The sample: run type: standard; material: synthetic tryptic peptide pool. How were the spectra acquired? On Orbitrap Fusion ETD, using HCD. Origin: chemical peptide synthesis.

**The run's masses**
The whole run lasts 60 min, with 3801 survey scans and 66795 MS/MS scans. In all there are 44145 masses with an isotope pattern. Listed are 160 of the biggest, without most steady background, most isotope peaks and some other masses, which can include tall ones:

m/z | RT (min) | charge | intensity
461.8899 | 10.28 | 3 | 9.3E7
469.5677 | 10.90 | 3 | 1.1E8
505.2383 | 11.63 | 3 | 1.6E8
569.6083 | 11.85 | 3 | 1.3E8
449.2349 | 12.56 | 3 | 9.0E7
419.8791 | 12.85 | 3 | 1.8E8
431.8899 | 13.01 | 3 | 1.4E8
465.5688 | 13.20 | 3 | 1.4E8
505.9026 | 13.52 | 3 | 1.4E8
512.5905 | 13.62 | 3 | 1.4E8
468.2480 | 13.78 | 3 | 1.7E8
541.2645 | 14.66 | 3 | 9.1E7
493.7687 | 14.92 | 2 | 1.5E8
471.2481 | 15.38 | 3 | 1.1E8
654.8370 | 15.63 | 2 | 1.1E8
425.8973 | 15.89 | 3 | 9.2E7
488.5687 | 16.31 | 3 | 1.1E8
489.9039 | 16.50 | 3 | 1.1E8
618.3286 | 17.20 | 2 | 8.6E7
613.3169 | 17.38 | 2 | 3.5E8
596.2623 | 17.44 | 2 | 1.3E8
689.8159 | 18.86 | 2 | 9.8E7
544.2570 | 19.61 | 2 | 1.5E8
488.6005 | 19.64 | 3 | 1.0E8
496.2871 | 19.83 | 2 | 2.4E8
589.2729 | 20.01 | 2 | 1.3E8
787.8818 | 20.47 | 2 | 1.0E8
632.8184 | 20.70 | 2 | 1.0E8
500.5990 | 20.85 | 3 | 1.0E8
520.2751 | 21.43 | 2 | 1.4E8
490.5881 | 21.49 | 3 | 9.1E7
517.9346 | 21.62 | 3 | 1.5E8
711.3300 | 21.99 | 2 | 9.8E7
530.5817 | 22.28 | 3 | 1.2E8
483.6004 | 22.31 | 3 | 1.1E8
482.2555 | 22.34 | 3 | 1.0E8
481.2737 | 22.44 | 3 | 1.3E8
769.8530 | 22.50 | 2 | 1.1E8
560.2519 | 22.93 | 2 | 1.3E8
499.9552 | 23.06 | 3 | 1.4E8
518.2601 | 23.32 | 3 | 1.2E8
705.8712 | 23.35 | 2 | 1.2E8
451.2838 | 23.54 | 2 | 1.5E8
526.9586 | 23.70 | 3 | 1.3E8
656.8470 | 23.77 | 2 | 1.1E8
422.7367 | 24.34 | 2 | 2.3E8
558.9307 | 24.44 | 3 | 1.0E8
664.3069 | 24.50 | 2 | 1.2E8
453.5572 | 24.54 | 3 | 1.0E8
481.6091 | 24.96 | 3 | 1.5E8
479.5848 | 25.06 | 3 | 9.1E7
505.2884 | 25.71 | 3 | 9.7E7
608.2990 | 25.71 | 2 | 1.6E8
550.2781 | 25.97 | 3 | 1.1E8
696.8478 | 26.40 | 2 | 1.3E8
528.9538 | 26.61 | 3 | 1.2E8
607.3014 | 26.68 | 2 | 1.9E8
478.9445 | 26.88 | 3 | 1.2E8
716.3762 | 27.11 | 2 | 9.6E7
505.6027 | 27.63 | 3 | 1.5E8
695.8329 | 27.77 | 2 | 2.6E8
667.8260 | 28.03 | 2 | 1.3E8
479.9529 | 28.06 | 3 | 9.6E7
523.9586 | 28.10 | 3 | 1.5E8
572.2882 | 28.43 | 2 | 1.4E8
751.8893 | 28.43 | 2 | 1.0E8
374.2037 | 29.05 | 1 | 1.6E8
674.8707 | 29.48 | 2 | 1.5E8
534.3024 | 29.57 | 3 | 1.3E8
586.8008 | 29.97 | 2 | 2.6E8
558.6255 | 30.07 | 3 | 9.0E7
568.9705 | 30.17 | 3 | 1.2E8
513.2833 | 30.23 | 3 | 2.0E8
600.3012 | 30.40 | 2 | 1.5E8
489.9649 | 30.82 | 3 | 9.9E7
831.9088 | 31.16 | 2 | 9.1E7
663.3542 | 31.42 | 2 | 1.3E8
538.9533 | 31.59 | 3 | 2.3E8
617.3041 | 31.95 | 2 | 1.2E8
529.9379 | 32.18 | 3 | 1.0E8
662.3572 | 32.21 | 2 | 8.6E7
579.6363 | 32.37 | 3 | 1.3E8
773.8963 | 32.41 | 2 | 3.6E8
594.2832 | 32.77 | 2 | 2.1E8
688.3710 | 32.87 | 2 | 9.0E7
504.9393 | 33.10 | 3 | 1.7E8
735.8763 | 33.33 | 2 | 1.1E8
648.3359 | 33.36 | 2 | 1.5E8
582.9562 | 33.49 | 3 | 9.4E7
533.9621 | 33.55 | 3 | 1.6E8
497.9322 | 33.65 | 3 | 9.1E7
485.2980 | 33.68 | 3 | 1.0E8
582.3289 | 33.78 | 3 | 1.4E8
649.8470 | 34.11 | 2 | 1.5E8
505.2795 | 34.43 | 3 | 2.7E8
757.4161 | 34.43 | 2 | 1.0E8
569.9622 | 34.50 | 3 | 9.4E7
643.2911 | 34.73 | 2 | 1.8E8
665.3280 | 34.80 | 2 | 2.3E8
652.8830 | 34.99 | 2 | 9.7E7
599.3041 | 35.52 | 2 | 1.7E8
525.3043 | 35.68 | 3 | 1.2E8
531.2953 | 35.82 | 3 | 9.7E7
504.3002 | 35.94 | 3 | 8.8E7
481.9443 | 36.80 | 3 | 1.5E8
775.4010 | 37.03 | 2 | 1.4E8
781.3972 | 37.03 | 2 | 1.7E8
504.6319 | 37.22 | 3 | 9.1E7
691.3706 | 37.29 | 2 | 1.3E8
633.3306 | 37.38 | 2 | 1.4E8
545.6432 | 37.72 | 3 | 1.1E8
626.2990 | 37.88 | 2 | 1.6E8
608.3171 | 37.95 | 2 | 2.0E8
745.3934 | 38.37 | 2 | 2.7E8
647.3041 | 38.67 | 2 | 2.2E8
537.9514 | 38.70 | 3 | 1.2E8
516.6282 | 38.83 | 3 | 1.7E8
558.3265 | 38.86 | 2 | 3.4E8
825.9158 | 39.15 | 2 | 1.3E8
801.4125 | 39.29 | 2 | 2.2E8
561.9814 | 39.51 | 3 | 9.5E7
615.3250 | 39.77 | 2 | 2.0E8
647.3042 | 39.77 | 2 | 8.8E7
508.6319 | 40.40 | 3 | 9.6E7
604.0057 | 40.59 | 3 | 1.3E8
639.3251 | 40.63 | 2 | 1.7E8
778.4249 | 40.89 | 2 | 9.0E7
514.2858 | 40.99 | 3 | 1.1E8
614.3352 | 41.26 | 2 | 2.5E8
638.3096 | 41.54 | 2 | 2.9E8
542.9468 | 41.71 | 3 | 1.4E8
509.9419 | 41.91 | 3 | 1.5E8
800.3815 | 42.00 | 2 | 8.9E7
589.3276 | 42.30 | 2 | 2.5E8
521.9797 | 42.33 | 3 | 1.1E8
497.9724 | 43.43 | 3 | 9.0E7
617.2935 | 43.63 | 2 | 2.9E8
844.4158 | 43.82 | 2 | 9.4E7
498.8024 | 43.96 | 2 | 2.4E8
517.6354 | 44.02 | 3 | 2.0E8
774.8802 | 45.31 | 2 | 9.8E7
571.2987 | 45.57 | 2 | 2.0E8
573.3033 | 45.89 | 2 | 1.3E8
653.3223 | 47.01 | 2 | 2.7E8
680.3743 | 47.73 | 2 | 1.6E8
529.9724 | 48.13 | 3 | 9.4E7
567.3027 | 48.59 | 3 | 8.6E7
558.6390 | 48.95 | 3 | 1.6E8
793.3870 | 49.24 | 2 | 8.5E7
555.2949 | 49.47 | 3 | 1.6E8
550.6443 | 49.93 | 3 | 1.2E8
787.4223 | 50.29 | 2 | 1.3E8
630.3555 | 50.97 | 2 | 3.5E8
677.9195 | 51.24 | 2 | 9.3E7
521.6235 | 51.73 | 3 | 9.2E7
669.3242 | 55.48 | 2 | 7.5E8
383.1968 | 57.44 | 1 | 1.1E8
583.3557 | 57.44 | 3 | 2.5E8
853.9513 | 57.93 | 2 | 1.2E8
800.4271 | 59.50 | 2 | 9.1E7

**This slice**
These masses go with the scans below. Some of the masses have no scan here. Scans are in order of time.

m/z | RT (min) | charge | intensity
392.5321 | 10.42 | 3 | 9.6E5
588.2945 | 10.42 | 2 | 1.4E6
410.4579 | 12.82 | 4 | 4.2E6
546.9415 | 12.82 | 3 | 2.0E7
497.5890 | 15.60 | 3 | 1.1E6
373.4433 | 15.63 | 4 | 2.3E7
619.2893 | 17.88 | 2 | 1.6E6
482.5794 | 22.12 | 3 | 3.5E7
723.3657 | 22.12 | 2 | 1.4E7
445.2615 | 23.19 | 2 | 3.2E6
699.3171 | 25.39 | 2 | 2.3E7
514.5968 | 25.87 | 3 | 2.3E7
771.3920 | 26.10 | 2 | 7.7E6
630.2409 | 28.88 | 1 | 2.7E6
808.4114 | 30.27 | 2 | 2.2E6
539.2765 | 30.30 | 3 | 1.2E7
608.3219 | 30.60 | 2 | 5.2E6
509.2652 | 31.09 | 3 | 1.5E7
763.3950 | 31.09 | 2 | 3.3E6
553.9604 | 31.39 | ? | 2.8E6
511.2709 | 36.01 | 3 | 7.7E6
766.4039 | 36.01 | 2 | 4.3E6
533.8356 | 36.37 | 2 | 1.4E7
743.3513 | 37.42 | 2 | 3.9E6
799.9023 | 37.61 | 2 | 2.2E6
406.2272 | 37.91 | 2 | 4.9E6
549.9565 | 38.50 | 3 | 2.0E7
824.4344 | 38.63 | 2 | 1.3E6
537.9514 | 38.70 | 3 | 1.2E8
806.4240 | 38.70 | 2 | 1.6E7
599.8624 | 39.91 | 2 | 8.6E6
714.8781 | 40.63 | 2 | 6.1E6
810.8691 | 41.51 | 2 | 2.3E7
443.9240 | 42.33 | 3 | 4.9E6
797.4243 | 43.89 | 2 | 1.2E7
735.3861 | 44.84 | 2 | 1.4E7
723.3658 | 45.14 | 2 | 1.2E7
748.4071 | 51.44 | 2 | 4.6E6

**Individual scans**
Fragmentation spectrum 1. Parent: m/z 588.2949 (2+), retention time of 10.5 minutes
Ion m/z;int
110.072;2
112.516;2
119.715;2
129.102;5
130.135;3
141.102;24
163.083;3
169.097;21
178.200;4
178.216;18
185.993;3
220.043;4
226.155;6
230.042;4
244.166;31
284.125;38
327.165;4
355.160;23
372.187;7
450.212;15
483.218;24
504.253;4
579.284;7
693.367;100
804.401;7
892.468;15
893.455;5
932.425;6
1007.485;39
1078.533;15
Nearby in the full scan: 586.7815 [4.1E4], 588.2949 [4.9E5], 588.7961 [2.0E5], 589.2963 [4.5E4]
Possible peptides:
1. PADAQPQSHPK - 99%
Peak annotations: 244.166 [y2], 693.367 [y6], 892.468 [y8], 1007.485 [y9], 504.253 [y9^2], 1078.533 [y10], 169.097 [b2], 284.125 [b3], 355.160 [b4], 483.218 [b5], 932.425 [b9], 129.102 [y1-H2O], 226.155 [y2-H2O], 804.401 [y7-NH3], 141.102 [a2], 327.165 [a4], 579.284 [prec-H2O^2], 450.212 [int. PQSH], 110.072 [H immonium]

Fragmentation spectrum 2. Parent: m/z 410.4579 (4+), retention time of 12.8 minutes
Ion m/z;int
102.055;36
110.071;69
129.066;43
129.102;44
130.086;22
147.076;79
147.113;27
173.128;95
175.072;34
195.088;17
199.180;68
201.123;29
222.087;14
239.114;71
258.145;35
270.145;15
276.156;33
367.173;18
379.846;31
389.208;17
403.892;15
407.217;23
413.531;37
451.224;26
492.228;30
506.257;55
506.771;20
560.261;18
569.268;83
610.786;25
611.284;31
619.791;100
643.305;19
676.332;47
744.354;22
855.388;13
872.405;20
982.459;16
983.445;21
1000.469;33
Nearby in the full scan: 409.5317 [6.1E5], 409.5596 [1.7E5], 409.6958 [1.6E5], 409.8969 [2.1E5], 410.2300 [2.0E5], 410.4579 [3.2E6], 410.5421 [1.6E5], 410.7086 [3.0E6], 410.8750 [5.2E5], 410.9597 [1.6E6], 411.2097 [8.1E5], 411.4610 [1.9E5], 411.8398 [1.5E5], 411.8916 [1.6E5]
Possible peptides:
1. SSLITHQQTHTEEK - 99%
Peak annotations: 147.113 [y1], 276.156 [y2], 643.305 [y5], 744.354 [y6], 872.405 [y7], 1000.469 [y8], 569.268 [y9^2], 379.846 [y9^3], 619.791 [y10^2], 413.531 [y10^3], 676.332 [y11^2], 451.224 [y11^3], 175.072 [b2], 129.102 [y1-H2O], 130.086 [y1-NH3], 258.145 [y2-H2O], 855.388 [y7-NH3], 982.459 [y8-H2O], 983.445 [y8-NH3], 492.228 [y8-NH3^2], 560.261 [y9-H2O^2], 610.786 [y10-H2O^2], 611.284 [y10-NH3^2], 270.145 [b3-H2O], 147.076 [a2], 173.128 [int. SL-CO], 201.123 [int. SL], 239.114 [int. TH], 367.173 [int. THQ], 102.055 [E immonium], 110.071 [H immonium]

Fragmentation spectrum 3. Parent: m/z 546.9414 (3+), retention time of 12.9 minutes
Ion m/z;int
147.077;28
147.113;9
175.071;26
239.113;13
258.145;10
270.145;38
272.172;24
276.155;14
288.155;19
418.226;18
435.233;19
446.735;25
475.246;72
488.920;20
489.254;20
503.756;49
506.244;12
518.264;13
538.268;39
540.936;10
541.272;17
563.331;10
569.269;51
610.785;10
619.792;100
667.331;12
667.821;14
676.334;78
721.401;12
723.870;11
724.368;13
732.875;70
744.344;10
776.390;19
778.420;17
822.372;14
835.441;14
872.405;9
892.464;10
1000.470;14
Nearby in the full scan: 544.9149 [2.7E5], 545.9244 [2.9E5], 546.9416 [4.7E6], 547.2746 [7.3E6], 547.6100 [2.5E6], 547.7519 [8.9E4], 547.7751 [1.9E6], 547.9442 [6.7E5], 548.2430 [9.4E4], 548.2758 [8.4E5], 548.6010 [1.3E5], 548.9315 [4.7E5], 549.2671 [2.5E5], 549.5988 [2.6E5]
Same neutral mass as scan 2, in a different charge state and at about the same time. Shared peaks include scan 2's b2, y1, y2, y7, y8, y9^2, y10^2 and y11^2.
Possible peptides:
1. SSLITHQQTHTEEK - 99%
Peak annotations: 147.113 [y1], 276.155 [y2], 506.244 [y4], 872.405 [y7], 1000.470 [y8], 569.269 [y9^2], 619.792 [y10^2], 676.334 [y11^2], 732.875 [y12^2], 488.920 [y12^3], 776.390 [y13^2], 175.071 [b2], 288.155 [b3], 258.145 [y2-H2O], 610.785 [y10-H2O^2], 667.331 [y11-H2O^2], 667.821 [y11-NH3^2], 723.870 [y12-H2O^2], 724.368 [y12-NH3^2], 270.145 [b3-H2O], 147.077 [a2], 540.936 [prec-H2O^3], 239.113 [int. TH], 489.254 [y12^3 13C], 541.272 [prec-H2O^3 13C]

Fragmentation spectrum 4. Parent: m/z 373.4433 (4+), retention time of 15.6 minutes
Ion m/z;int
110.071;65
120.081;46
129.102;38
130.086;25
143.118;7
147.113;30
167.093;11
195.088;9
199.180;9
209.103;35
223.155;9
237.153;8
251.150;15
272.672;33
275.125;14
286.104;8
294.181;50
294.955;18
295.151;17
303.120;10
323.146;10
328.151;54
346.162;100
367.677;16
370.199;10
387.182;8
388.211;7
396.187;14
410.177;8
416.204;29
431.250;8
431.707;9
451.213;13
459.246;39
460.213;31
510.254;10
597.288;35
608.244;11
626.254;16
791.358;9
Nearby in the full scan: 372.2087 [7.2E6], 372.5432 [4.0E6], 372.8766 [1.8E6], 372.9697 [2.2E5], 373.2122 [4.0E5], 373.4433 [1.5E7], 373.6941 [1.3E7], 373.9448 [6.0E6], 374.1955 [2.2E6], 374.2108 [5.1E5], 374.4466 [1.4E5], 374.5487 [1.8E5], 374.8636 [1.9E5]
Possible peptides:
1. AHHLIGAGHSSEFK - 99%
Peak annotations: 147.113 [y1], 294.181 [y2], 510.254 [y4], 597.288 [y5], 367.677 [y6^2], 396.187 [y7^2], 431.707 [y8^2], 460.213 [y9^2], 209.103 [b2], 346.162 [b3], 459.246 [b4], 129.102 [y1-H2O], 130.086 [y1-NH3], 387.182 [y7-H2O^2], 451.213 [y9-H2O^2], 328.151 [b3-H2O], 431.250 [a4], 167.093 [int. GH-CO], 195.088 [int. GH], 223.155 [int. HL-CO], 251.150 [int. HL], 275.125 [int. HH], 323.146 [int. GAGH], 388.211 [int. HHL], 110.071 [H immonium], 120.081 [F immonium]

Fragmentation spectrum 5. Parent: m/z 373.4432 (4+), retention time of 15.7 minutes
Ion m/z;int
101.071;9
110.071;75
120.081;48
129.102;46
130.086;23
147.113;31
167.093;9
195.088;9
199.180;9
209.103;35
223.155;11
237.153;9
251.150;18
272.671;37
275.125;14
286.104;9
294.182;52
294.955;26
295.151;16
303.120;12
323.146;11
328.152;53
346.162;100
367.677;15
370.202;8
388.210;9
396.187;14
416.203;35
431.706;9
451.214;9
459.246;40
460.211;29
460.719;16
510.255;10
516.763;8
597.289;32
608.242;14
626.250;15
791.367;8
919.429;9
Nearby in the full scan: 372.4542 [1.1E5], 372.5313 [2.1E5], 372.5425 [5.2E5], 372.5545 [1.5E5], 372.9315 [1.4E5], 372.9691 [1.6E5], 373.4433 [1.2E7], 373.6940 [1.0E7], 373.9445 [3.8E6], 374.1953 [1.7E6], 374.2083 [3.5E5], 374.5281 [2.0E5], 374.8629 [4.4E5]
The same precursor as scan 4 and at about the same time. The peaks in common include scan 4's b4, y1, y2, y4, y5, y6^2, y7^2 and y8^2.
Possible peptides:
1. AHHLIGAGHSSEFK - 99%
Peak annotations: 147.113 [y1], 294.182 [y2], 510.255 [y4], 597.289 [y5], 367.677 [y6^2], 791.367 [y7], 396.187 [y7^2], 431.706 [y8^2], 919.429 [y9], 516.763 [y10^2], 209.103 [b2], 346.162 [b3], 459.246 [b4], 129.102 [y1-H2O], 130.086 [y1-NH3], 451.214 [y9-H2O^2], 328.152 [b3-H2O], 370.202 [b8-H2O^2], 167.093 [int. GH-CO], 195.088 [int. GH], 223.155 [int. HL-CO], 251.150 [int. HL], 275.125 [int. HH], 323.146 [int. GAGH], 388.210 [int. HHL], 110.071 [H immonium], 120.081 [F immonium]

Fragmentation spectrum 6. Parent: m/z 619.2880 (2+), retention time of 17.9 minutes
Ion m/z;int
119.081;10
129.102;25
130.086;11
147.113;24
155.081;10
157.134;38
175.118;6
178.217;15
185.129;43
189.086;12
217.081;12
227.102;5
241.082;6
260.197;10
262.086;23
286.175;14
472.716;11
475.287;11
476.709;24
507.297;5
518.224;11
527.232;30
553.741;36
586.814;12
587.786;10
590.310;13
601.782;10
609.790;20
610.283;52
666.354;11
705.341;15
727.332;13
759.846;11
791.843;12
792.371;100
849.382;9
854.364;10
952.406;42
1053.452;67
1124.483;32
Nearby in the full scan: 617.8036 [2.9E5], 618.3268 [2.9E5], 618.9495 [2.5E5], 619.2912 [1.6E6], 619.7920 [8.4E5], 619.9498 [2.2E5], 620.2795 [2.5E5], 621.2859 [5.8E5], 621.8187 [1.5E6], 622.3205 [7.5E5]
Possible peptides:
1. IATC[Carbamidomethyl]SDDNTLK - 95%
Peak annotations: 147.113 [y1], 260.197 [y2], 475.287 [y4], 590.310 [y5], 705.341 [y6], 792.371 [y7], 952.406 [y8], 476.709 [y8^2], 1053.452 [y9], 527.232 [y9^2], 1124.483 [y10], 185.129 [b2], 286.175 [b3], 129.102 [y1-H2O], 130.086 [y1-NH3], 518.224 [y9-H2O^2], 553.741 [y10-H2O^2], 157.134 [a2], 610.283 [prec-H2O^2], 262.086 [int. TC[Carbamidomethyl]]

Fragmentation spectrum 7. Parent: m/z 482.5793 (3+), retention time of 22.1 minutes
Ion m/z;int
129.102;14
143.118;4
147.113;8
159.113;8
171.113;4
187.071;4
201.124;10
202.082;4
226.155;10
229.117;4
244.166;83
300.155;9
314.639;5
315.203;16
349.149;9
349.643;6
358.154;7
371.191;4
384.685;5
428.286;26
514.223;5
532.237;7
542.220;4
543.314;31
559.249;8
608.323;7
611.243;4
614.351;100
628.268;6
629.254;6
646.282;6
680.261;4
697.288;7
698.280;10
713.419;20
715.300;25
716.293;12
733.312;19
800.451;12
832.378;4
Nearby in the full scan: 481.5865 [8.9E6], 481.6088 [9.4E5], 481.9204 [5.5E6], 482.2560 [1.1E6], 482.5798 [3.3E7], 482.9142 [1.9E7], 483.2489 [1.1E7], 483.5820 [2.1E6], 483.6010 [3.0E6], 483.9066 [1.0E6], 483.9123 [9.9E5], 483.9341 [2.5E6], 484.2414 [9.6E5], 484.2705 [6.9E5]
Possible peptides:
1. NSKNDSSVADLAPK - 99%
Peak annotations: 147.113 [y1], 244.166 [y2], 315.203 [y3], 428.286 [y4], 543.314 [y5], 614.351 [y6], 713.419 [y7], 800.451 [y8], 202.082 [b2], 559.249 [b5], 646.282 [b6], 733.312 [b7], 832.378 [b8], 129.102 [y1-H2O], 226.155 [y2-H2O], 542.220 [b5-NH3], 628.268 [b6-H2O], 629.254 [b6-NH3], 314.639 [b6-H2O^2], 715.300 [b7-H2O], 358.154 [b7-H2O^2], 143.118 [int. VA-CO], 171.113 [int. VA], 187.071 [int. AD], 201.124 [int. DL-CO], 229.117 [int. DL], 300.155 [int. ADL], 371.191 [int. ADLA], 716.293 [b7-H2O 13C]

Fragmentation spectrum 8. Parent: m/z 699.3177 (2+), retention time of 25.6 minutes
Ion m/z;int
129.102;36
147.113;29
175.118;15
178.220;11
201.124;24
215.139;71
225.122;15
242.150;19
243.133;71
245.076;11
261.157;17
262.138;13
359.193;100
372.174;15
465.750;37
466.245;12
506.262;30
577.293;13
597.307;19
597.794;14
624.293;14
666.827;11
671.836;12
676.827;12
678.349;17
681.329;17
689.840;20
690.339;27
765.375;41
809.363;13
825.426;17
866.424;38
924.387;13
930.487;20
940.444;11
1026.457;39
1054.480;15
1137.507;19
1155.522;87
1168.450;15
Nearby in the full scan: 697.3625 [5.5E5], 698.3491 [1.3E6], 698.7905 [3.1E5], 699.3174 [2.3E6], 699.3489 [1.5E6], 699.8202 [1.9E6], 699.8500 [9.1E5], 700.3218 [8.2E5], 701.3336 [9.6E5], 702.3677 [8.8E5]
Possible peptides:
1. LEEC[Carbamidomethyl]TSTAFPDK - 99%
Peak annotations: 147.113 [y1], 262.138 [y2], 359.193 [y3], 506.262 [y4], 577.293 [y5], 678.349 [y6], 765.375 [y7], 866.424 [y8], 1026.457 [y9], 243.133 [b2], 372.174 [b3], 129.102 [y1-H2O], 1137.507 [y10-H2O], 225.122 [b2-H2O], 215.139 [a2]

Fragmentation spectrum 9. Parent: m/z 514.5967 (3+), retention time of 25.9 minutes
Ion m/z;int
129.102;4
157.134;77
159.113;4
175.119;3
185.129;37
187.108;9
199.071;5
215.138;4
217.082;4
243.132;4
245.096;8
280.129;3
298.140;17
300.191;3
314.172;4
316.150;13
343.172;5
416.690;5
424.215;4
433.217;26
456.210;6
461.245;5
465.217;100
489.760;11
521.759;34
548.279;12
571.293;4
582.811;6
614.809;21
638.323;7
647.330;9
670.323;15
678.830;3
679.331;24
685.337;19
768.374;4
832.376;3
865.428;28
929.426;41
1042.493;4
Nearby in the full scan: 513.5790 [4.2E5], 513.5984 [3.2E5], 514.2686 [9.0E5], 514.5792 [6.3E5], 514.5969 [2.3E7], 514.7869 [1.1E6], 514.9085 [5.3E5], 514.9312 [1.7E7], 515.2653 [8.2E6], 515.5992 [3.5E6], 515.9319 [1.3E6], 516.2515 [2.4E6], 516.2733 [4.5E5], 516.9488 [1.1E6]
Possible peptides:
1. ALESVLPM[Oxidation]HSASQR - 99%
Peak annotations: 175.119 [y1], 461.245 [y4], 548.279 [y5], 685.337 [y6], 343.172 [y6^2], 832.376 [y7], 416.690 [y7^2], 929.426 [y8], 465.217 [y8^2], 521.759 [y9^2], 571.293 [y10^2], 614.809 [y11^2], 679.331 [y12^2], 185.129 [b2], 314.172 [b3], 768.374 [y7-CH4SO], 865.428 [y8-CH4SO], 433.217 [y8-CH4SO^2], 456.210 [y8-H2O^2], 489.760 [y9-CH4SO^2], 582.811 [y11-CH4SO^2], 647.330 [y12-CH4SO^2], 670.323 [y12-H2O^2], 157.134 [a2], 159.113 [int. SV-CO], 187.108 [int. SV], 199.071 [int. ES-H2O], 215.138 [int. LE-CO], 217.082 [int. ES], 243.132 [int. LE], 245.096 [int. PM[Oxidation]], 298.140 [int. ESV-H2O], 300.191 [int. SVL], 316.150 [int. ESV]

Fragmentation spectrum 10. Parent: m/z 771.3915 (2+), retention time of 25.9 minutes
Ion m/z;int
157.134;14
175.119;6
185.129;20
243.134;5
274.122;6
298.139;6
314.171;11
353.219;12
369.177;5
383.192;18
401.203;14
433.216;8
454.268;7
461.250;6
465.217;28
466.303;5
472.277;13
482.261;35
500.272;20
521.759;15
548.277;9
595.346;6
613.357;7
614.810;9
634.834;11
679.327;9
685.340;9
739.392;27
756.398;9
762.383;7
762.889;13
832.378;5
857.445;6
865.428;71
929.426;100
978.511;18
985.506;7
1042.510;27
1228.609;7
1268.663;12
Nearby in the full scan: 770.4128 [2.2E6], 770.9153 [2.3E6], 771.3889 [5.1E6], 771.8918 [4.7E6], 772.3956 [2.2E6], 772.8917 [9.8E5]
The same neutral mass as scan 9, in a different charge state and at about the same time. Shared peaks include that scan's y5, y6, y7, y8, y8^2, y9^2, y11^2 and y12^2.
Possible peptides:
1. ALESVLPM[Oxidation]HSASQR - 99%
Peak annotations: 175.119 [y1], 461.250 [y4], 548.277 [y5], 685.340 [y6], 832.378 [y7], 929.426 [y8], 465.217 [y8^2], 1042.510 [y9], 521.759 [y9^2], 1228.609 [y11], 614.810 [y11^2], 679.327 [y12^2], 185.129 [b2], 314.171 [b3], 401.203 [b4], 500.272 [b5], 613.357 [b6], 857.445 [b8], 865.428 [y8-CH4SO], 433.216 [y8-CH4SO^2], 978.511 [y9-CH4SO], 383.192 [b4-H2O], 482.261 [b5-H2O], 595.346 [b6-H2O], 157.134 [a2], 472.277 [a5], 739.392 [prec-CH4SO^2], 762.383 [prec-H2O^2], 243.134 [int. LE]

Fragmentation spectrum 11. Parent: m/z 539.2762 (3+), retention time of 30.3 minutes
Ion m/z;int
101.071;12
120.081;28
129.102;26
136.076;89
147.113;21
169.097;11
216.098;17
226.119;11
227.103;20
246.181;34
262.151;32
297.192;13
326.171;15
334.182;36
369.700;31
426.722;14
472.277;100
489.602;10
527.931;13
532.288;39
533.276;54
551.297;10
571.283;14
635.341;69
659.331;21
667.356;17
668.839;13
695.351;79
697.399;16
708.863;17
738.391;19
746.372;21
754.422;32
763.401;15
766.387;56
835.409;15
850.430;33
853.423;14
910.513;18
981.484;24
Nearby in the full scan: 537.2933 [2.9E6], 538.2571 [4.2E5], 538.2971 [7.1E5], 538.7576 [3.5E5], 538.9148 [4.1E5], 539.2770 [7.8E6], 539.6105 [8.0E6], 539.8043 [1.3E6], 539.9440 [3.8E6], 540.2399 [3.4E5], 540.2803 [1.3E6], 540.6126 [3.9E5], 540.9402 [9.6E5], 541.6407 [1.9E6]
Possible peptides:
1. LRDFYASQYPEVK - 99%
Peak annotations: 147.113 [y1], 246.181 [y2], 472.277 [y4], 635.341 [y5], 763.401 [y6], 850.430 [y7], 532.288 [b4], 695.351 [b5], 766.387 [b6], 853.423 [b7], 981.484 [b8], 129.102 [y1-H2O], 746.372 [y6-NH3], 835.409 [b7-H2O], 667.356 [a5], 738.391 [a6], 533.276 [prec-H2O^3], 216.098 [int. SQ], 227.103 [int. PE], 326.171 [int. PEV], 101.071 [Q immonium], 120.081 [F immonium], 136.076 [Y immonium]

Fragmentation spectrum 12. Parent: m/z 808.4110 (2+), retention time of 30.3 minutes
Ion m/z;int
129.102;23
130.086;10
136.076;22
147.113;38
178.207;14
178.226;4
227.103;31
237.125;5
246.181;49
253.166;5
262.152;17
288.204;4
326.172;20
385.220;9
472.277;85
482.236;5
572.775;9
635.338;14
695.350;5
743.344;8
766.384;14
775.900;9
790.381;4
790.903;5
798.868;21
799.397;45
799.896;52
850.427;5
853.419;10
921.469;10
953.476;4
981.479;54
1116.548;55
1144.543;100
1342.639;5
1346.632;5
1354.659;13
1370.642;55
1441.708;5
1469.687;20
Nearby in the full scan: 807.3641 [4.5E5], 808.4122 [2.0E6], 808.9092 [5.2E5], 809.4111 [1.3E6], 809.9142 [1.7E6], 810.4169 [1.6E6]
The same neutral mass as scan 11, in a different charge state and at about the same time. Shared peaks include that scan's b6, b7, b8, y1, y2, y4, y5 and y7.
Possible peptides:
1. LRDFYASQYPEVK - 99%
Peak annotations: 147.113 [y1], 246.181 [y2], 472.277 [y4], 635.338 [y5], 850.427 [y7], 921.469 [y8], 1346.632 [y11], 385.220 [b3], 695.350 [b5], 766.384 [b6], 853.419 [b7], 981.479 [b8], 1144.543 [b9], 572.775 [b9^2], 1370.642 [b11], 129.102 [y1-H2O], 130.086 [y1-NH3], 253.166 [b2-NH3], 482.236 [b8-H2O^2], 953.476 [a8], 1116.548 [a9], 1342.639 [a11], 799.397 [prec-H2O^2], 799.896 [prec-NH3^2], 227.103 [int. PE], 326.172 [int. PEV], 136.076 [Y immonium]

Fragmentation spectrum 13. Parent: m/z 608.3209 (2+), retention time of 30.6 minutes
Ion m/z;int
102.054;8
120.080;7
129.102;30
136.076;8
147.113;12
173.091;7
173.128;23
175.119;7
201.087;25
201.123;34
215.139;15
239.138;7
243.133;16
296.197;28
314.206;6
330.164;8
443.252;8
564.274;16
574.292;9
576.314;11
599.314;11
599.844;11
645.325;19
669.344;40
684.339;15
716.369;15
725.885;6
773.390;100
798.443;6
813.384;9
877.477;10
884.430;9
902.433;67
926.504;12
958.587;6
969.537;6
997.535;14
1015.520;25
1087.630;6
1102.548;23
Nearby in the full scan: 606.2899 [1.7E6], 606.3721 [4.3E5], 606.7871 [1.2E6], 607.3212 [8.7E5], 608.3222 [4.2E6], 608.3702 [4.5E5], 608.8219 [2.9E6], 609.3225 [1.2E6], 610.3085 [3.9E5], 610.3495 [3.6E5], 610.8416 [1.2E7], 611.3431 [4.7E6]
Possible peptides:
1. LSLEGAARGAAEA - 99%
Peak annotations: 574.292 [y6], 645.325 [y7], 716.369 [y8], 773.390 [y9], 902.433 [y10], 1015.520 [y11], 1102.548 [y12], 201.123 [b2], 314.206 [b3], 443.252 [b4], 798.443 [b8], 926.504 [b10], 997.535 [b11], 201.087 [y2-H2O], 884.430 [y10-H2O], 296.197 [b3-H2O], 173.128 [a2], 969.537 [a11], 599.314 [prec-H2O^2], 215.139 [int. LE-CO], 243.133 [int. LE], 330.164 [int. SLE], 102.054 [E immonium]

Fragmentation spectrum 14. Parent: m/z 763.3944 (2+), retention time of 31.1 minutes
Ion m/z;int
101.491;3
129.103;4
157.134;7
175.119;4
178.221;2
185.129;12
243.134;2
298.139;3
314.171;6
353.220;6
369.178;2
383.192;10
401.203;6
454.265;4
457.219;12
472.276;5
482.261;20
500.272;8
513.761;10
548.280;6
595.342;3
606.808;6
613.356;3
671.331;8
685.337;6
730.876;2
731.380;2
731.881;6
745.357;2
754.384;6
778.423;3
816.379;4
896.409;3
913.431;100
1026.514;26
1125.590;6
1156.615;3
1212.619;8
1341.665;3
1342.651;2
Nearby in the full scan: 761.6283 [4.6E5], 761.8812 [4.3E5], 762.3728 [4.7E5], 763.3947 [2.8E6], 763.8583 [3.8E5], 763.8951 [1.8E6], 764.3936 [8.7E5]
Compared with scan 9, the neutral mass is about 15.99 Da lighter. Shared peaks include scan 9's b2, b3, y1, y5 and y6. Moved by the same mass, divided by the ion's charge: scan 9's y7 to 816.379, y8 to 913.431, y8^2 to 457.219, y9^2 to 513.761, y11^2 to 606.808.
Possible peptides:
1. ALESVLPMHSASQR - 99%
Peak annotations: 175.119 [y1], 548.280 [y5], 685.337 [y6], 816.379 [y7], 913.431 [y8], 457.219 [y8^2], 1026.514 [y9], 513.761 [y9^2], 1125.590 [y10], 1212.619 [y11], 606.808 [y11^2], 1341.665 [y12], 671.331 [y12^2], 185.129 [b2], 314.171 [b3], 401.203 [b4], 500.272 [b5], 613.356 [b6], 896.409 [y8-NH3], 383.192 [b4-H2O], 482.261 [b5-H2O], 595.342 [b6-H2O], 157.134 [a2], 472.276 [a5], 754.384 [prec-H2O^2], 243.134 [int. LE], 1342.651 [y12 13C]

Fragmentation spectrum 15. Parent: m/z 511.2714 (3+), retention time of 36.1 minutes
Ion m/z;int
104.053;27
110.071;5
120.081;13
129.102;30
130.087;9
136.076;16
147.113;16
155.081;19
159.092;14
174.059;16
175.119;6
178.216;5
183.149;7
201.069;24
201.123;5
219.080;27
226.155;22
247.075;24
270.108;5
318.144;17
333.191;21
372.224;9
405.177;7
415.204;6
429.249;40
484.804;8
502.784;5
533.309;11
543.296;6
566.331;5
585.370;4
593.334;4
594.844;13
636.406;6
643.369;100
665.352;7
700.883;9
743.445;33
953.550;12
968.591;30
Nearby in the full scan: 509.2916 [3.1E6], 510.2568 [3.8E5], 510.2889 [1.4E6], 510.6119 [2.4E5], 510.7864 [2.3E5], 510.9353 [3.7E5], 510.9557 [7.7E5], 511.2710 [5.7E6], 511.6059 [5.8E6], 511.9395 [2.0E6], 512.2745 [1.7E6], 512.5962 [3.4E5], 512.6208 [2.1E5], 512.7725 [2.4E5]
Possible peptides:
1. MDPGYPKPITVWK - 99%
Peak annotations: 147.113 [y1], 333.191 [y2], 533.309 [y4], 743.445 [y6], 372.224 [y6^2], 968.591 [y8], 484.804 [y8^2], 566.331 [y9^2], 594.844 [y10^2], 643.369 [y11^2], 429.249 [y11^3], 700.883 [y12^2], 247.075 [b2], 129.102 [y1-H2O], 130.087 [y1-NH3], 219.080 [a2], 155.081 [int. PG], 201.123 [int. TV], 226.155 [int. PK], 270.108 [int. DPG], 318.144 [int. PGY], 415.204 [int. PGYP], 543.296 [int. PGYPK], 636.406 [int. PKPITV], 104.053 [M immonium], 136.076 [Y immonium], 159.092 [W immonium]

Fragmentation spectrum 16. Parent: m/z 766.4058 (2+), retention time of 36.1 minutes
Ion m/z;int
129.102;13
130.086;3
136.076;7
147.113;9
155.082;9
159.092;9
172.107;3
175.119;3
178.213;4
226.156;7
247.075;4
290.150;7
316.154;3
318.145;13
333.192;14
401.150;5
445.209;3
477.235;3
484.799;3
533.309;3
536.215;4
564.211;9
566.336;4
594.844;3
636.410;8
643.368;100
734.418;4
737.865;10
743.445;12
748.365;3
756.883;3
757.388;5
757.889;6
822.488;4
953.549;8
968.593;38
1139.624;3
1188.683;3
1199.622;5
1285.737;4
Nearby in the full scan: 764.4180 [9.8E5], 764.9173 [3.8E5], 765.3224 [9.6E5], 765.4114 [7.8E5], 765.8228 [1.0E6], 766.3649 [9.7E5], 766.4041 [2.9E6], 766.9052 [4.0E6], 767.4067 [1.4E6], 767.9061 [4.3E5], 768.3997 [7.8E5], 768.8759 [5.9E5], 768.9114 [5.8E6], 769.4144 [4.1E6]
The same neutral mass as scan 15, in a different charge state and at about the same time. Recurring here: scan 15's y2, y4, y6, y8, y8^2, y9^2, y10^2 and y11^2.
Possible peptides:
1. MDPGYPKPITVWK - 99%
Peak annotations: 147.113 [y1], 333.192 [y2], 533.309 [y4], 743.445 [y6], 968.593 [y8], 484.799 [y8^2], 566.336 [y9^2], 1188.683 [y10], 594.844 [y10^2], 1285.737 [y11], 643.368 [y11^2], 247.075 [b2], 401.150 [b4], 564.211 [b5], 1199.622 [b11], 129.102 [y1-H2O], 130.086 [y1-NH3], 536.215 [a5], 757.388 [prec-H2O^2], 757.889 [prec-NH3^2], 155.082 [int. PG], 226.156 [int. PK], 318.145 [int. PGY], 636.410 [int. PKPITV], 136.076 [Y immonium], 159.092 [W immonium]

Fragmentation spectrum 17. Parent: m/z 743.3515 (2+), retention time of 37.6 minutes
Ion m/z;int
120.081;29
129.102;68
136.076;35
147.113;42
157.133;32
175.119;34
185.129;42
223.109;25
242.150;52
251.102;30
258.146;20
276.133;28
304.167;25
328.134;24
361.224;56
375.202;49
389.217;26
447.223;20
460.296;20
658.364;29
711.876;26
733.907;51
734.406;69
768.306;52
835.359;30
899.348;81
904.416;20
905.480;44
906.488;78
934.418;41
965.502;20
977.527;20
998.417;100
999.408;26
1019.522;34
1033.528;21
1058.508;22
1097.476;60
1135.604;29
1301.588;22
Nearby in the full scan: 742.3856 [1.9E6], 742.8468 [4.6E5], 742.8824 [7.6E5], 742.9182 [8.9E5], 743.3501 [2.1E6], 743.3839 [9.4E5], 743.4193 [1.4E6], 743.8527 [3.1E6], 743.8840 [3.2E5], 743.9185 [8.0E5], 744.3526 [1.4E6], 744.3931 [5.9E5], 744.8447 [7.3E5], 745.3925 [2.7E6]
Possible peptides:
1. IAGFVVMSEEM[Oxidation]EK - 98%
Peak annotations: 147.113 [y1], 768.306 [y6], 899.348 [y7], 998.417 [y8], 1097.476 [y9], 1301.588 [y11], 185.129 [b2], 242.150 [b3], 389.217 [b4], 129.102 [y1-H2O], 258.146 [y2-H2O], 835.359 [y7-CH4SO], 934.418 [y8-CH4SO], 157.133 [a2], 361.224 [a4], 276.133 [int. AGF], 304.167 [int. GFV], 375.202 [int. AGFV], 120.081 [F immonium], 999.408 [y8 13C]

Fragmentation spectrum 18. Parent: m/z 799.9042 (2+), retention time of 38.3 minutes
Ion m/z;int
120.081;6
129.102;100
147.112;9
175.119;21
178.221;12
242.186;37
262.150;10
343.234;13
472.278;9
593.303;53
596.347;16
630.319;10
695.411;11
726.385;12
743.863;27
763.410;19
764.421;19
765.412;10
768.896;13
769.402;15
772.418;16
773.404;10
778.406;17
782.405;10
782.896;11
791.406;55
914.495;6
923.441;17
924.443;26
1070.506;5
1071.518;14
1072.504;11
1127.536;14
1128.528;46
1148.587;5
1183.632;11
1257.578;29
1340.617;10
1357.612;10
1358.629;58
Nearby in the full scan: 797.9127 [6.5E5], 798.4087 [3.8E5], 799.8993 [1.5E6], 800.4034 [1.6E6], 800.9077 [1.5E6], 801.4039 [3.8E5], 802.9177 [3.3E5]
Possible peptides:
1. LKTEGFC[Carbamidomethyl]GLPSFSR - 99%
Peak annotations: 175.119 [y1], 262.150 [y2], 593.303 [y5], 763.410 [y7], 923.441 [y8], 1070.506 [y9], 1127.536 [y10], 1357.612 [y12], 242.186 [b2], 343.234 [b3], 472.278 [b4], 120.081 [F immonium]

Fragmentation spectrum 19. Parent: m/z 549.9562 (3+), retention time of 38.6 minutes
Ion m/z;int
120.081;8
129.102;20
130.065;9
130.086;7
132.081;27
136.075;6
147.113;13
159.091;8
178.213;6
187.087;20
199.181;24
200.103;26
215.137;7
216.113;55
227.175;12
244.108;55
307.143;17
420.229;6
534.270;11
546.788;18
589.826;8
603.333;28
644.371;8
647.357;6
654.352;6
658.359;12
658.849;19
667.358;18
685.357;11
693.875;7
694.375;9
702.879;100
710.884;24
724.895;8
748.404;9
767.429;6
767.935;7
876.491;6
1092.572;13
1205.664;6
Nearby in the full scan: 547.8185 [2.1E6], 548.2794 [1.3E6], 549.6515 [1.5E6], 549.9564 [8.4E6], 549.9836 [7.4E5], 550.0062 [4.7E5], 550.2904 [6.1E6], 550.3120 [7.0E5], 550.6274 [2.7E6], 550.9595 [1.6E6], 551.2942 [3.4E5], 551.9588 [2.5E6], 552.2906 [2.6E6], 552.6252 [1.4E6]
Possible peptides:
1. GWAQLTDKTLNLC[Carbamidomethyl]K - 99%
Peak annotations: 147.113 [y1], 307.143 [y2], 420.229 [y3], 534.270 [y4], 647.357 [y5], 748.404 [y6], 876.491 [y7], 1092.572 [y9], 546.788 [y9^2], 1205.664 [y10], 603.333 [y10^2], 667.358 [y11^2], 702.879 [y12^2], 244.108 [b2], 129.102 [y1-H2O], 130.086 [y1-NH3], 658.359 [y11-H2O^2], 658.849 [y11-NH3^2], 693.875 [y12-H2O^2], 694.375 [y12-NH3^2], 216.113 [a2], 200.103 [int. AQ], 215.137 [int. LT], 159.091 [W immonium]

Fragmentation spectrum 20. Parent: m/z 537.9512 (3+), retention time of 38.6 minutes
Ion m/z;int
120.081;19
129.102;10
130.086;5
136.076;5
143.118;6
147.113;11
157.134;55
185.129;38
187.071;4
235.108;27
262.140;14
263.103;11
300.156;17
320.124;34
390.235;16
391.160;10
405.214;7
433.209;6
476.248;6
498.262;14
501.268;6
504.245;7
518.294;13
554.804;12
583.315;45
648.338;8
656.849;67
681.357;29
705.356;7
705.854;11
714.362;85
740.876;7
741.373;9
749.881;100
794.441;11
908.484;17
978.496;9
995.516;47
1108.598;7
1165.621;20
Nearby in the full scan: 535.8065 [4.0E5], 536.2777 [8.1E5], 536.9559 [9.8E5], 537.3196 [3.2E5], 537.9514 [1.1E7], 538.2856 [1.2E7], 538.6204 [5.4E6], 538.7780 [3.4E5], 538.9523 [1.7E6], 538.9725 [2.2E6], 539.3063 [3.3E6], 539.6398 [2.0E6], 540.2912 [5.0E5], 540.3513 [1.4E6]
Possible peptides:
1. IADFGLSNLYQKDK - 99%
Peak annotations: 147.113 [y1], 262.140 [y2], 390.235 [y3], 518.294 [y4], 681.357 [y5], 794.441 [y6], 908.484 [y7], 995.516 [y8], 498.262 [y8^2], 1108.598 [y9], 554.804 [y9^2], 1165.621 [y10], 583.315 [y10^2], 656.849 [y11^2], 714.362 [y12^2], 749.881 [y13^2], 185.129 [b2], 300.156 [b3], 504.245 [b5], 129.102 [y1-H2O], 130.086 [y1-NH3], 501.268 [y4-NH3], 978.496 [y8-NH3], 648.338 [y11-NH3^2], 705.356 [y12-H2O^2], 705.854 [y12-NH3^2], 740.876 [y13-H2O^2], 741.373 [y13-NH3^2], 157.134 [a2], 476.248 [a5], 187.071 [int. AD], 235.108 [int. DF-CO], 263.103 [int. DF], 320.124 [int. DFG], 391.160 [int. ADFG], 405.214 [int. LYQ], 433.209 [int. DFGL], 120.081 [F immonium], 136.076 [Y immonium]

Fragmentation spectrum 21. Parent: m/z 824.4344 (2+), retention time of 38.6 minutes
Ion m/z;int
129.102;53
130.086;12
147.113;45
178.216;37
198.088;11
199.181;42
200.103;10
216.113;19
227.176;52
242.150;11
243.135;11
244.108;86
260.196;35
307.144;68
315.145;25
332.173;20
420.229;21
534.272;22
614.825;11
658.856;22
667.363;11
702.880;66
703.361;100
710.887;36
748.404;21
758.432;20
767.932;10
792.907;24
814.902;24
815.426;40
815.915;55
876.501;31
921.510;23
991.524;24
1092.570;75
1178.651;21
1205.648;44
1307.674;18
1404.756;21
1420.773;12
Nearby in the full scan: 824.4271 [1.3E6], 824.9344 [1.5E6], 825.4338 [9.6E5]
The same neutral mass as scan 19, in a different charge state and at about the same time. Shared peaks include scan 19's y3, y4, y6, y7, y9, y10, y11^2 and y12^2.
Possible peptides:
1. GWAQLTDKTLNLC[Carbamidomethyl]K - 99%
Peak annotations: 147.113 [y1], 307.144 [y2], 420.229 [y3], 534.272 [y4], 748.404 [y6], 876.501 [y7], 991.524 [y8], 1092.570 [y9], 1205.648 [y10], 667.363 [y11^2], 1404.756 [y12], 702.880 [y12^2], 244.108 [b2], 315.145 [b3], 614.825 [b11^2], 129.102 [y1-H2O], 130.086 [y1-NH3], 216.113 [a2], 815.426 [prec-H2O^2], 815.915 [prec-NH3^2], 200.103 [int. AQ], 242.150 [int. QL]

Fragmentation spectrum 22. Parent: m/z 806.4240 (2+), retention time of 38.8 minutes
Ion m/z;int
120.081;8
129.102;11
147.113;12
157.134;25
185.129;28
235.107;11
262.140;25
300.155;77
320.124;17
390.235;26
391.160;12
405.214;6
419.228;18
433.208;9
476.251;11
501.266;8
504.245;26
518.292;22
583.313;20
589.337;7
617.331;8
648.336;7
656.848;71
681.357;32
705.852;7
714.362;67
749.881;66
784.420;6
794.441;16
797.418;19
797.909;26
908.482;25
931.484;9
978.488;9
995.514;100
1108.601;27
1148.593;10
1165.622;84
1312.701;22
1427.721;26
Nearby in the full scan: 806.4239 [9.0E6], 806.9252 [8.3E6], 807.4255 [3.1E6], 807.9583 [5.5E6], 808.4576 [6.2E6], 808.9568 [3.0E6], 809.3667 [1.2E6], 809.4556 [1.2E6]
The same neutral mass as scan 20, at another charge and at about the same time. The peaks in common include scan 20's y7, y8, y9, y10, y10^2, y11^2, y12^2 and y13^2.
Possible peptides:
1. IADFGLSNLYQKDK - 99%
Peak annotations: 147.113 [y1], 262.140 [y2], 390.235 [y3], 518.292 [y4], 681.357 [y5], 794.441 [y6], 908.482 [y7], 995.514 [y8], 1108.601 [y9], 1165.622 [y10], 583.313 [y10^2], 1312.701 [y11], 656.848 [y11^2], 1427.721 [y12], 714.362 [y12^2], 749.881 [y13^2], 185.129 [b2], 300.155 [b3], 504.245 [b5], 617.331 [b6], 931.484 [b9], 129.102 [y1-H2O], 501.266 [y4-NH3], 978.488 [y8-NH3], 1148.593 [y10-NH3], 648.336 [y11-NH3^2], 705.852 [y12-NH3^2], 157.134 [a2], 476.251 [a5], 589.337 [a6], 797.418 [prec-H2O^2], 797.909 [prec-NH3^2], 320.124 [int. DFG], 391.160 [int. ADFG], 405.214 [int. LYQ], 433.208 [int. DFGL], 120.081 [F immonium]

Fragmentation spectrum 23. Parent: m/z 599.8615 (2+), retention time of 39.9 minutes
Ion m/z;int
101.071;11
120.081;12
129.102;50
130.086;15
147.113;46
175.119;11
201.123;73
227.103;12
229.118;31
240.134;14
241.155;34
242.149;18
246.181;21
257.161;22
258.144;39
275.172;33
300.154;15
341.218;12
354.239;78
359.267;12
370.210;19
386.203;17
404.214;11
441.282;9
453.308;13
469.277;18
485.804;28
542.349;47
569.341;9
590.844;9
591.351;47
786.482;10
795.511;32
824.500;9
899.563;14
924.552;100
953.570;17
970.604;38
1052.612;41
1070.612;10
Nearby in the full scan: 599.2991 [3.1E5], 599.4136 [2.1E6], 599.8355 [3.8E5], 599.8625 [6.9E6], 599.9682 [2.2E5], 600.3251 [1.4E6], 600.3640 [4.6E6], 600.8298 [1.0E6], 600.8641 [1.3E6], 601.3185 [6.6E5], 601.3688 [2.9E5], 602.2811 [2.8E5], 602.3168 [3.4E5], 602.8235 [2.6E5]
Possible peptides:
1. DIALRLLEQK - 99%
Peak annotations: 147.113 [y1], 275.172 [y2], 404.214 [y3], 786.482 [y6], 899.563 [y7], 970.604 [y8], 485.804 [y8^2], 542.349 [y9^2], 229.118 [b2], 300.154 [b3], 569.341 [b5], 795.511 [b7], 924.552 [b8], 1052.612 [b9], 129.102 [y1-H2O], 130.086 [y1-NH3], 257.161 [y2-H2O], 258.144 [y2-NH3], 386.203 [y3-H2O], 441.282 [y7-H2O^2], 953.570 [y8-NH3], 201.123 [a2], 591.351 [prec-NH3^2], 101.071 [Q immonium]

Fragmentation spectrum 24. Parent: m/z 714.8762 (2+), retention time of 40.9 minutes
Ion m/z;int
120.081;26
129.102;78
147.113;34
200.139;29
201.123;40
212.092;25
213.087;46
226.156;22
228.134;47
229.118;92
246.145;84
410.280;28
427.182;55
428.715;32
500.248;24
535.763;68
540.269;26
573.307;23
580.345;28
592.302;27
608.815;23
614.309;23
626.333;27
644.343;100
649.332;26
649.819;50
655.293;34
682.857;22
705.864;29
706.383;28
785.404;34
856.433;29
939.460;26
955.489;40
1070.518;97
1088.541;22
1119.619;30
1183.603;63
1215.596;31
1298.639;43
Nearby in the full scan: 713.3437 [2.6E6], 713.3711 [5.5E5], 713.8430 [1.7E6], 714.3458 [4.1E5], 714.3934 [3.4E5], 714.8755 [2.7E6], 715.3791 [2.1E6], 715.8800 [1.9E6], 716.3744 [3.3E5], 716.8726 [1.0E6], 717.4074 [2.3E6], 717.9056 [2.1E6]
Possible peptides:
1. APKISM[Oxidation]PDVDLNL - 99%
Peak annotations: 246.145 [y2], 785.404 [y7], 410.280 [b4], 644.343 [b6], 856.433 [b8], 428.715 [b8^2], 955.489 [b9], 1070.518 [b10], 535.763 [b10^2], 1183.603 [b11], 592.302 [b11^2], 649.332 [b12^2], 228.134 [y2-H2O], 229.118 [y2-NH3], 580.345 [b6-CH4SO], 626.333 [b6-H2O], 1119.619 [b11-CH4SO], 705.864 [prec-H2O^2], 201.123 [int. IS], 213.087 [int. PD], 226.156 [int. PK], 427.182 [int. PDVD], 540.269 [int. PDVDL], 573.307 [int. PKISM[Oxidation]]

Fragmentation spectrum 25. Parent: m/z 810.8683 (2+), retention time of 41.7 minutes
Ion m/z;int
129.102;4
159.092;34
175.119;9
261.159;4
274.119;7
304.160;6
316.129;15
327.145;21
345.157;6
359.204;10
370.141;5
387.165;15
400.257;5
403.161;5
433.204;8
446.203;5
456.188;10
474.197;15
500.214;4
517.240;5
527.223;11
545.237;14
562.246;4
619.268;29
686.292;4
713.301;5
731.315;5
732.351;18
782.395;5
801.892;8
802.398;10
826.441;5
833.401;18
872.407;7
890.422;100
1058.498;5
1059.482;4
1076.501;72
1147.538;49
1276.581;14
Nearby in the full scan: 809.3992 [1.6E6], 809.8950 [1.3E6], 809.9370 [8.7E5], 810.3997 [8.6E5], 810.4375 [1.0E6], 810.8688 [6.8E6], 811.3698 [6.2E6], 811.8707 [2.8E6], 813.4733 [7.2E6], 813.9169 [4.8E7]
Possible peptides:
1. ASWEAWGTLGEEER - 99%
Peak annotations: 175.119 [y1], 304.160 [y2], 433.204 [y3], 562.246 [y4], 619.268 [y5], 732.351 [y6], 833.401 [y7], 890.422 [y8], 1076.501 [y9], 1147.538 [y10], 1276.581 [y11], 345.157 [b3], 474.197 [b4], 545.237 [b5], 731.315 [b6], 1059.482 [b10], 872.407 [y8-H2O], 1058.498 [y9-H2O], 327.145 [b3-H2O], 456.188 [b4-H2O], 527.223 [b5-H2O], 713.301 [b6-H2O], 446.203 [a4], 517.240 [a5], 274.119 [int. SW], 316.129 [int. WE], 387.165 [int. WEA], 403.161 [int. SWE], 159.092 [W immonium]

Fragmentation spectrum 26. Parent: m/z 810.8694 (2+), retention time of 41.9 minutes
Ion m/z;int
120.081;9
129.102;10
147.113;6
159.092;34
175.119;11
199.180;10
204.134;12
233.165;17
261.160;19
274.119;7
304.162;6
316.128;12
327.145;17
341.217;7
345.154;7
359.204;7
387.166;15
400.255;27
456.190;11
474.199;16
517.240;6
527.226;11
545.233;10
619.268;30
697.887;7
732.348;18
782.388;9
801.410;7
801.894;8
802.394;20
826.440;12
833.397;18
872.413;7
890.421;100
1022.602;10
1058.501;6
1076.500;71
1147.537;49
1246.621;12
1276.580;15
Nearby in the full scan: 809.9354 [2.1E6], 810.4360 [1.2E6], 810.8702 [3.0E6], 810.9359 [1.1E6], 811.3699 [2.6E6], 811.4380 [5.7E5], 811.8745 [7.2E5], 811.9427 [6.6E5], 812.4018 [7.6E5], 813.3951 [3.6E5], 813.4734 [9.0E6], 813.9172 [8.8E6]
The same precursor as scan 25 and at about the same time. Recurring here: scan 25's y2, y5, y6, y7, y8, y9, y10 and y11.
Possible peptides:
1. ASWEAWGTLGEEER - 99%
Peak annotations: 175.119 [y1], 304.162 [y2], 619.268 [y5], 732.348 [y6], 833.397 [y7], 890.421 [y8], 1076.500 [y9], 1147.537 [y10], 1276.580 [y11], 345.154 [b3], 474.199 [b4], 545.233 [b5], 872.413 [y8-H2O], 327.145 [b3-H2O], 456.190 [b4-H2O], 527.226 [b5-H2O], 517.240 [a5], 274.119 [int. SW], 316.128 [int. WE], 387.166 [int. WEA], 159.092 [W immonium]

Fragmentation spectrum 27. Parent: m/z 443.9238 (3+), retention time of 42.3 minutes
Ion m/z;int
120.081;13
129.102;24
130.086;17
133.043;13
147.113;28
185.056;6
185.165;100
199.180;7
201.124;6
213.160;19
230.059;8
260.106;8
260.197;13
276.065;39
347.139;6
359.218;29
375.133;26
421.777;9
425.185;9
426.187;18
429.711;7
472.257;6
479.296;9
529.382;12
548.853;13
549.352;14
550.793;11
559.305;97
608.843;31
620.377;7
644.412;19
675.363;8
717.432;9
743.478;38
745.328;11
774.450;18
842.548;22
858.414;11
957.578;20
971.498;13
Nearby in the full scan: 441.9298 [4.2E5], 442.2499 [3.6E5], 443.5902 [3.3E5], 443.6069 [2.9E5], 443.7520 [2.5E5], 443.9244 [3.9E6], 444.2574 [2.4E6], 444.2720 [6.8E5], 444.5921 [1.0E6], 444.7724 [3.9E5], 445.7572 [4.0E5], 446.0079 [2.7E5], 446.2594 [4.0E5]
Possible peptides:
1. LVC[Carbamidomethyl]DVVDRILK - 99%
Peak annotations: 147.113 [y1], 260.197 [y2], 529.382 [y4], 644.412 [y5], 743.478 [y6], 842.548 [y7], 421.777 [y7^2], 957.578 [y8], 559.305 [y9^2], 608.843 [y10^2], 213.160 [b2], 129.102 [y1-H2O], 130.086 [y1-NH3], 550.793 [y9-NH3^2], 185.165 [a2], 260.106 [int. VC[Carbamidomethyl]], 276.065 [int. C[Carbamidomethyl]D], 375.133 [int. VC[Carbamidomethyl]D], 133.043 [C(cam) immonium]

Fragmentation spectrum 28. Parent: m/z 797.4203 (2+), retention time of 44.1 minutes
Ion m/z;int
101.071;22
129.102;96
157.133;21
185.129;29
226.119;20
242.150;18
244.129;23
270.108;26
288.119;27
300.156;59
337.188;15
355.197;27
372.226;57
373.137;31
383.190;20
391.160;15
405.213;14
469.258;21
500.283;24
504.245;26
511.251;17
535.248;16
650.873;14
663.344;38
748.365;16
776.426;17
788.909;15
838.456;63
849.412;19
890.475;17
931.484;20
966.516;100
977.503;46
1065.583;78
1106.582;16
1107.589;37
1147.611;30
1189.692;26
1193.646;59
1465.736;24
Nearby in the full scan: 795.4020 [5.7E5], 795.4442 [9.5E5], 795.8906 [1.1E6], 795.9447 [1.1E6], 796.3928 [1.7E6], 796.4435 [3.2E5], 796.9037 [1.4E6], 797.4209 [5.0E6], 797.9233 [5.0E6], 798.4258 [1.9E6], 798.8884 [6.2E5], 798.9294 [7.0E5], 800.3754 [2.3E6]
Possible peptides: unassigned

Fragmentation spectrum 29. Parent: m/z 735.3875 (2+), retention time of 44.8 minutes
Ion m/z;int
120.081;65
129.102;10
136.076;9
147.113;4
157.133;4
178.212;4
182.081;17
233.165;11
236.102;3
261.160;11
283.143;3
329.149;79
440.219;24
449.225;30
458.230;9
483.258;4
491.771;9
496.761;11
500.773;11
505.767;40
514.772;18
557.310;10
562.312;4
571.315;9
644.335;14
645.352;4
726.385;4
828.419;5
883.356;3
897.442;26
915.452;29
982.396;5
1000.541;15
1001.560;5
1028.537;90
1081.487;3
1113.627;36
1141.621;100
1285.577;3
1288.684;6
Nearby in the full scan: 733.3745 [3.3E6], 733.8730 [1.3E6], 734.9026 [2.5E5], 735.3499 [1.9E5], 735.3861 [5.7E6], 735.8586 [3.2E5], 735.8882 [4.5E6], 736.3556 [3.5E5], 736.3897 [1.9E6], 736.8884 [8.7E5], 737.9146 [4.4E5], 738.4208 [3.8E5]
Possible peptides:
1. LRASESPSSLIFY - 99%
Peak annotations: 182.081 [y1], 329.149 [y2], 644.335 [b6], 828.419 [b8], 915.452 [b9], 458.230 [b9^2], 1028.537 [b10], 514.772 [b10^2], 1141.621 [b11], 571.315 [b11^2], 1288.684 [b12], 897.442 [b9-H2O], 449.225 [b9-H2O^2], 505.767 [b10-H2O^2], 562.312 [b11-H2O^2], 1000.541 [a10], 1113.627 [a11], 726.385 [prec-H2O^2], 233.165 [int. IF-CO], 261.160 [int. IF], 645.352 [int. PSSLIF], 120.081 [F immonium], 136.076 [Y immonium], 1001.560 [a10 13C]

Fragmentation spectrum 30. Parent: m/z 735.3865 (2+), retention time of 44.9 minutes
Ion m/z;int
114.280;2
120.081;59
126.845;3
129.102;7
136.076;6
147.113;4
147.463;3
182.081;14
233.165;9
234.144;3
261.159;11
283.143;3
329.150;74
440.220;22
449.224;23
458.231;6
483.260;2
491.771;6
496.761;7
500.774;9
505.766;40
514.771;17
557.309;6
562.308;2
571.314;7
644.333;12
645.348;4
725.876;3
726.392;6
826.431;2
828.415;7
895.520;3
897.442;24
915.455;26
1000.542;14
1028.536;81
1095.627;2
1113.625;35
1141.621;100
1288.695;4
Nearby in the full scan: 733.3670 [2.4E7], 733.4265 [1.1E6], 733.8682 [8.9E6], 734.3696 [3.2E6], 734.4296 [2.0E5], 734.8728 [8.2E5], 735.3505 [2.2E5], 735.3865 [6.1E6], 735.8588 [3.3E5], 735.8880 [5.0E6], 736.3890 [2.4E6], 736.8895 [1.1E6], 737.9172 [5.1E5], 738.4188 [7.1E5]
The same precursor as scan 29 and at about the same time. Shared peaks include that scan's b9^2, b10, b10^2, b11, b11^2, b12, y1 and y2.
Possible peptides:
1. LRASESPSSLIFY - 99%
Peak annotations: 182.081 [y1], 329.150 [y2], 826.431 [y7], 557.309 [b5], 644.333 [b6], 828.415 [b8], 915.455 [b9], 458.231 [b9^2], 1028.536 [b10], 514.771 [b10^2], 1141.621 [b11], 571.314 [b11^2], 1288.695 [b12], 897.442 [b9-H2O], 449.224 [b9-H2O^2], 505.766 [b10-H2O^2], 562.308 [b11-H2O^2], 1000.542 [a10], 1113.625 [a11], 726.392 [prec-H2O^2], 233.165 [int. IF-CO], 261.159 [int. IF], 120.081 [F immonium], 136.076 [Y immonium]

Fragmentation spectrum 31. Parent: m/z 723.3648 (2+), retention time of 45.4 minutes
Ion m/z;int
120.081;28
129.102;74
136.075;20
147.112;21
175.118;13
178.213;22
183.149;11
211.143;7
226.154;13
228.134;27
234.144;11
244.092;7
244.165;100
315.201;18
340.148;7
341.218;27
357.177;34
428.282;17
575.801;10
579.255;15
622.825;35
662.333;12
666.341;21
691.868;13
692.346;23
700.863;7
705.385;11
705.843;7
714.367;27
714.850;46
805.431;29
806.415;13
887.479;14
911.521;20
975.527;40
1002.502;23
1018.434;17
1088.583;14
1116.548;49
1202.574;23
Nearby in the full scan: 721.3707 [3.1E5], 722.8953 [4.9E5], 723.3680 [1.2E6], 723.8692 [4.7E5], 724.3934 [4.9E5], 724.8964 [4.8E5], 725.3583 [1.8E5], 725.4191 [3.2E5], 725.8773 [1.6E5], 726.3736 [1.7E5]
Same neutral mass as scan 7, in a different charge state, but 23 min later. The peaks in common include scan 7's y1, y2, y3 and y4.
Possible peptides:
1. NSKNDSSVADLAPK - 99%
Peak annotations: 147.112 [y1], 244.165 [y2], 315.201 [y3], 428.282 [y4], 887.479 [y9], 1002.502 [y10], 1116.548 [y11], 622.825 [y12^2], 666.341 [y13^2], 1018.434 [b10], 1202.574 [b12], 129.102 [y1-H2O], 226.154 [y2-H2O], 714.367 [prec-H2O^2], 714.850 [prec-NH3^2]

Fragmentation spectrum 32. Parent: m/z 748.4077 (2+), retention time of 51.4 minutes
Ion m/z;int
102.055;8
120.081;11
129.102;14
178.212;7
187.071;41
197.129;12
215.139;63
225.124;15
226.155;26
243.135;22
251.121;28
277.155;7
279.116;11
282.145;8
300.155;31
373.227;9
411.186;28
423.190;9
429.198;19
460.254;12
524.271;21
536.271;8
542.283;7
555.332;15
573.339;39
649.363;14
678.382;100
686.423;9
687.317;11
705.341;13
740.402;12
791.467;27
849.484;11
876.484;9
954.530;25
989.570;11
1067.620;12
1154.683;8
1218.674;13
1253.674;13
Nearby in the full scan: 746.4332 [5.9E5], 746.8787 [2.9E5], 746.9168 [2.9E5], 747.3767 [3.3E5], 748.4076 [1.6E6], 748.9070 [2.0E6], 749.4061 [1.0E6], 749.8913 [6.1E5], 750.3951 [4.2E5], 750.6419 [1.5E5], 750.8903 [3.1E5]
Possible peptides:
1. EIGELYLPKFSIS - 99%
Peak annotations: 678.382 [y6], 791.467 [y7], 954.530 [y8], 1067.620 [y9], 1253.674 [y11], 243.135 [b2], 300.155 [b3], 429.198 [b4], 542.283 [b5], 705.341 [b6], 225.124 [b2-H2O], 282.145 [b3-H2O], 411.186 [b4-H2O], 524.271 [b5-H2O], 102.055 [a1], 215.139 [a2], 187.071 [int. GE], 226.155 [int. PK], 277.155 [int. LY], 373.227 [int. PKF], 460.254 [int. PKFS], 573.339 [int. PKFSI], 120.081 [F immonium]

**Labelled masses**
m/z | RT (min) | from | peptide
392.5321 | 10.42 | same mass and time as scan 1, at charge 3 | PADAQPQSHPK
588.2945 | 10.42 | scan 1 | PADAQPQSHPK
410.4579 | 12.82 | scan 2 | SSLITHQQTHTEEK
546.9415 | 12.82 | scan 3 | SSLITHQQTHTEEK
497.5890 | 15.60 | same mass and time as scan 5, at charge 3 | AHHLIGAGHSSEFK
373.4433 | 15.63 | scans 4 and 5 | AHHLIGAGHSSEFK
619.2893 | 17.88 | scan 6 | IATC[Carbamidomethyl]SDDNTLK
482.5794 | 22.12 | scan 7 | NSKNDSSVADLAPK
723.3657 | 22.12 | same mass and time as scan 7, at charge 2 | NSKNDSSVADLAPK
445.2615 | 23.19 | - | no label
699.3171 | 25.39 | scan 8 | LEEC[Carbamidomethyl]TSTAFPDK
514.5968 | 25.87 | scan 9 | ALESVLPM[Oxidation]HSASQR
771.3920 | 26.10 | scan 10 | ALESVLPM[Oxidation]HSASQR
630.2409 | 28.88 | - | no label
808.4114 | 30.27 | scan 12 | LRDFYASQYPEVK
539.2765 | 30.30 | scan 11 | LRDFYASQYPEVK
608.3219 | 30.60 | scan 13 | LSLEGAARGAAEA
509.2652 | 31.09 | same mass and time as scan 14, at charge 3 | ALESVLPMHSASQR
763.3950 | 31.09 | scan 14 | ALESVLPMHSASQR
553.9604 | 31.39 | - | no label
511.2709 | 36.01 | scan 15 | MDPGYPKPITVWK
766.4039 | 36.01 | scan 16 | MDPGYPKPITVWK
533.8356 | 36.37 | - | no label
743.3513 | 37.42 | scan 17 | IAGFVVMSEEM[Oxidation]EK
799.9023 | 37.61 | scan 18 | LKTEGFC[Carbamidomethyl]GLPSFSR
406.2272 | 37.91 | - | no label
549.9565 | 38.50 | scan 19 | GWAQLTDKTLNLC[Carbamidomethyl]K
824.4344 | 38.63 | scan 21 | GWAQLTDKTLNLC[Carbamidomethyl]K
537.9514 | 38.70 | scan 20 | IADFGLSNLYQKDK
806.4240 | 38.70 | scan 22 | IADFGLSNLYQKDK
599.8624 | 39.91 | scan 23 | DIALRLLEQK
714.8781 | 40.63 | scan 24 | APKISM[Oxidation]PDVDLNL
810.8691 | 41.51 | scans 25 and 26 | ASWEAWGTLGEEER
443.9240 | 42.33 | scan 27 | LVC[Carbamidomethyl]DVVDRILK
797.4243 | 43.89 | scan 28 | no label
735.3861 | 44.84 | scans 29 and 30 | LRASESPSSLIFY
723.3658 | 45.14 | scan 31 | NSKNDSSVADLAPK
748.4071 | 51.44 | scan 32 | EIGELYLPKFSIS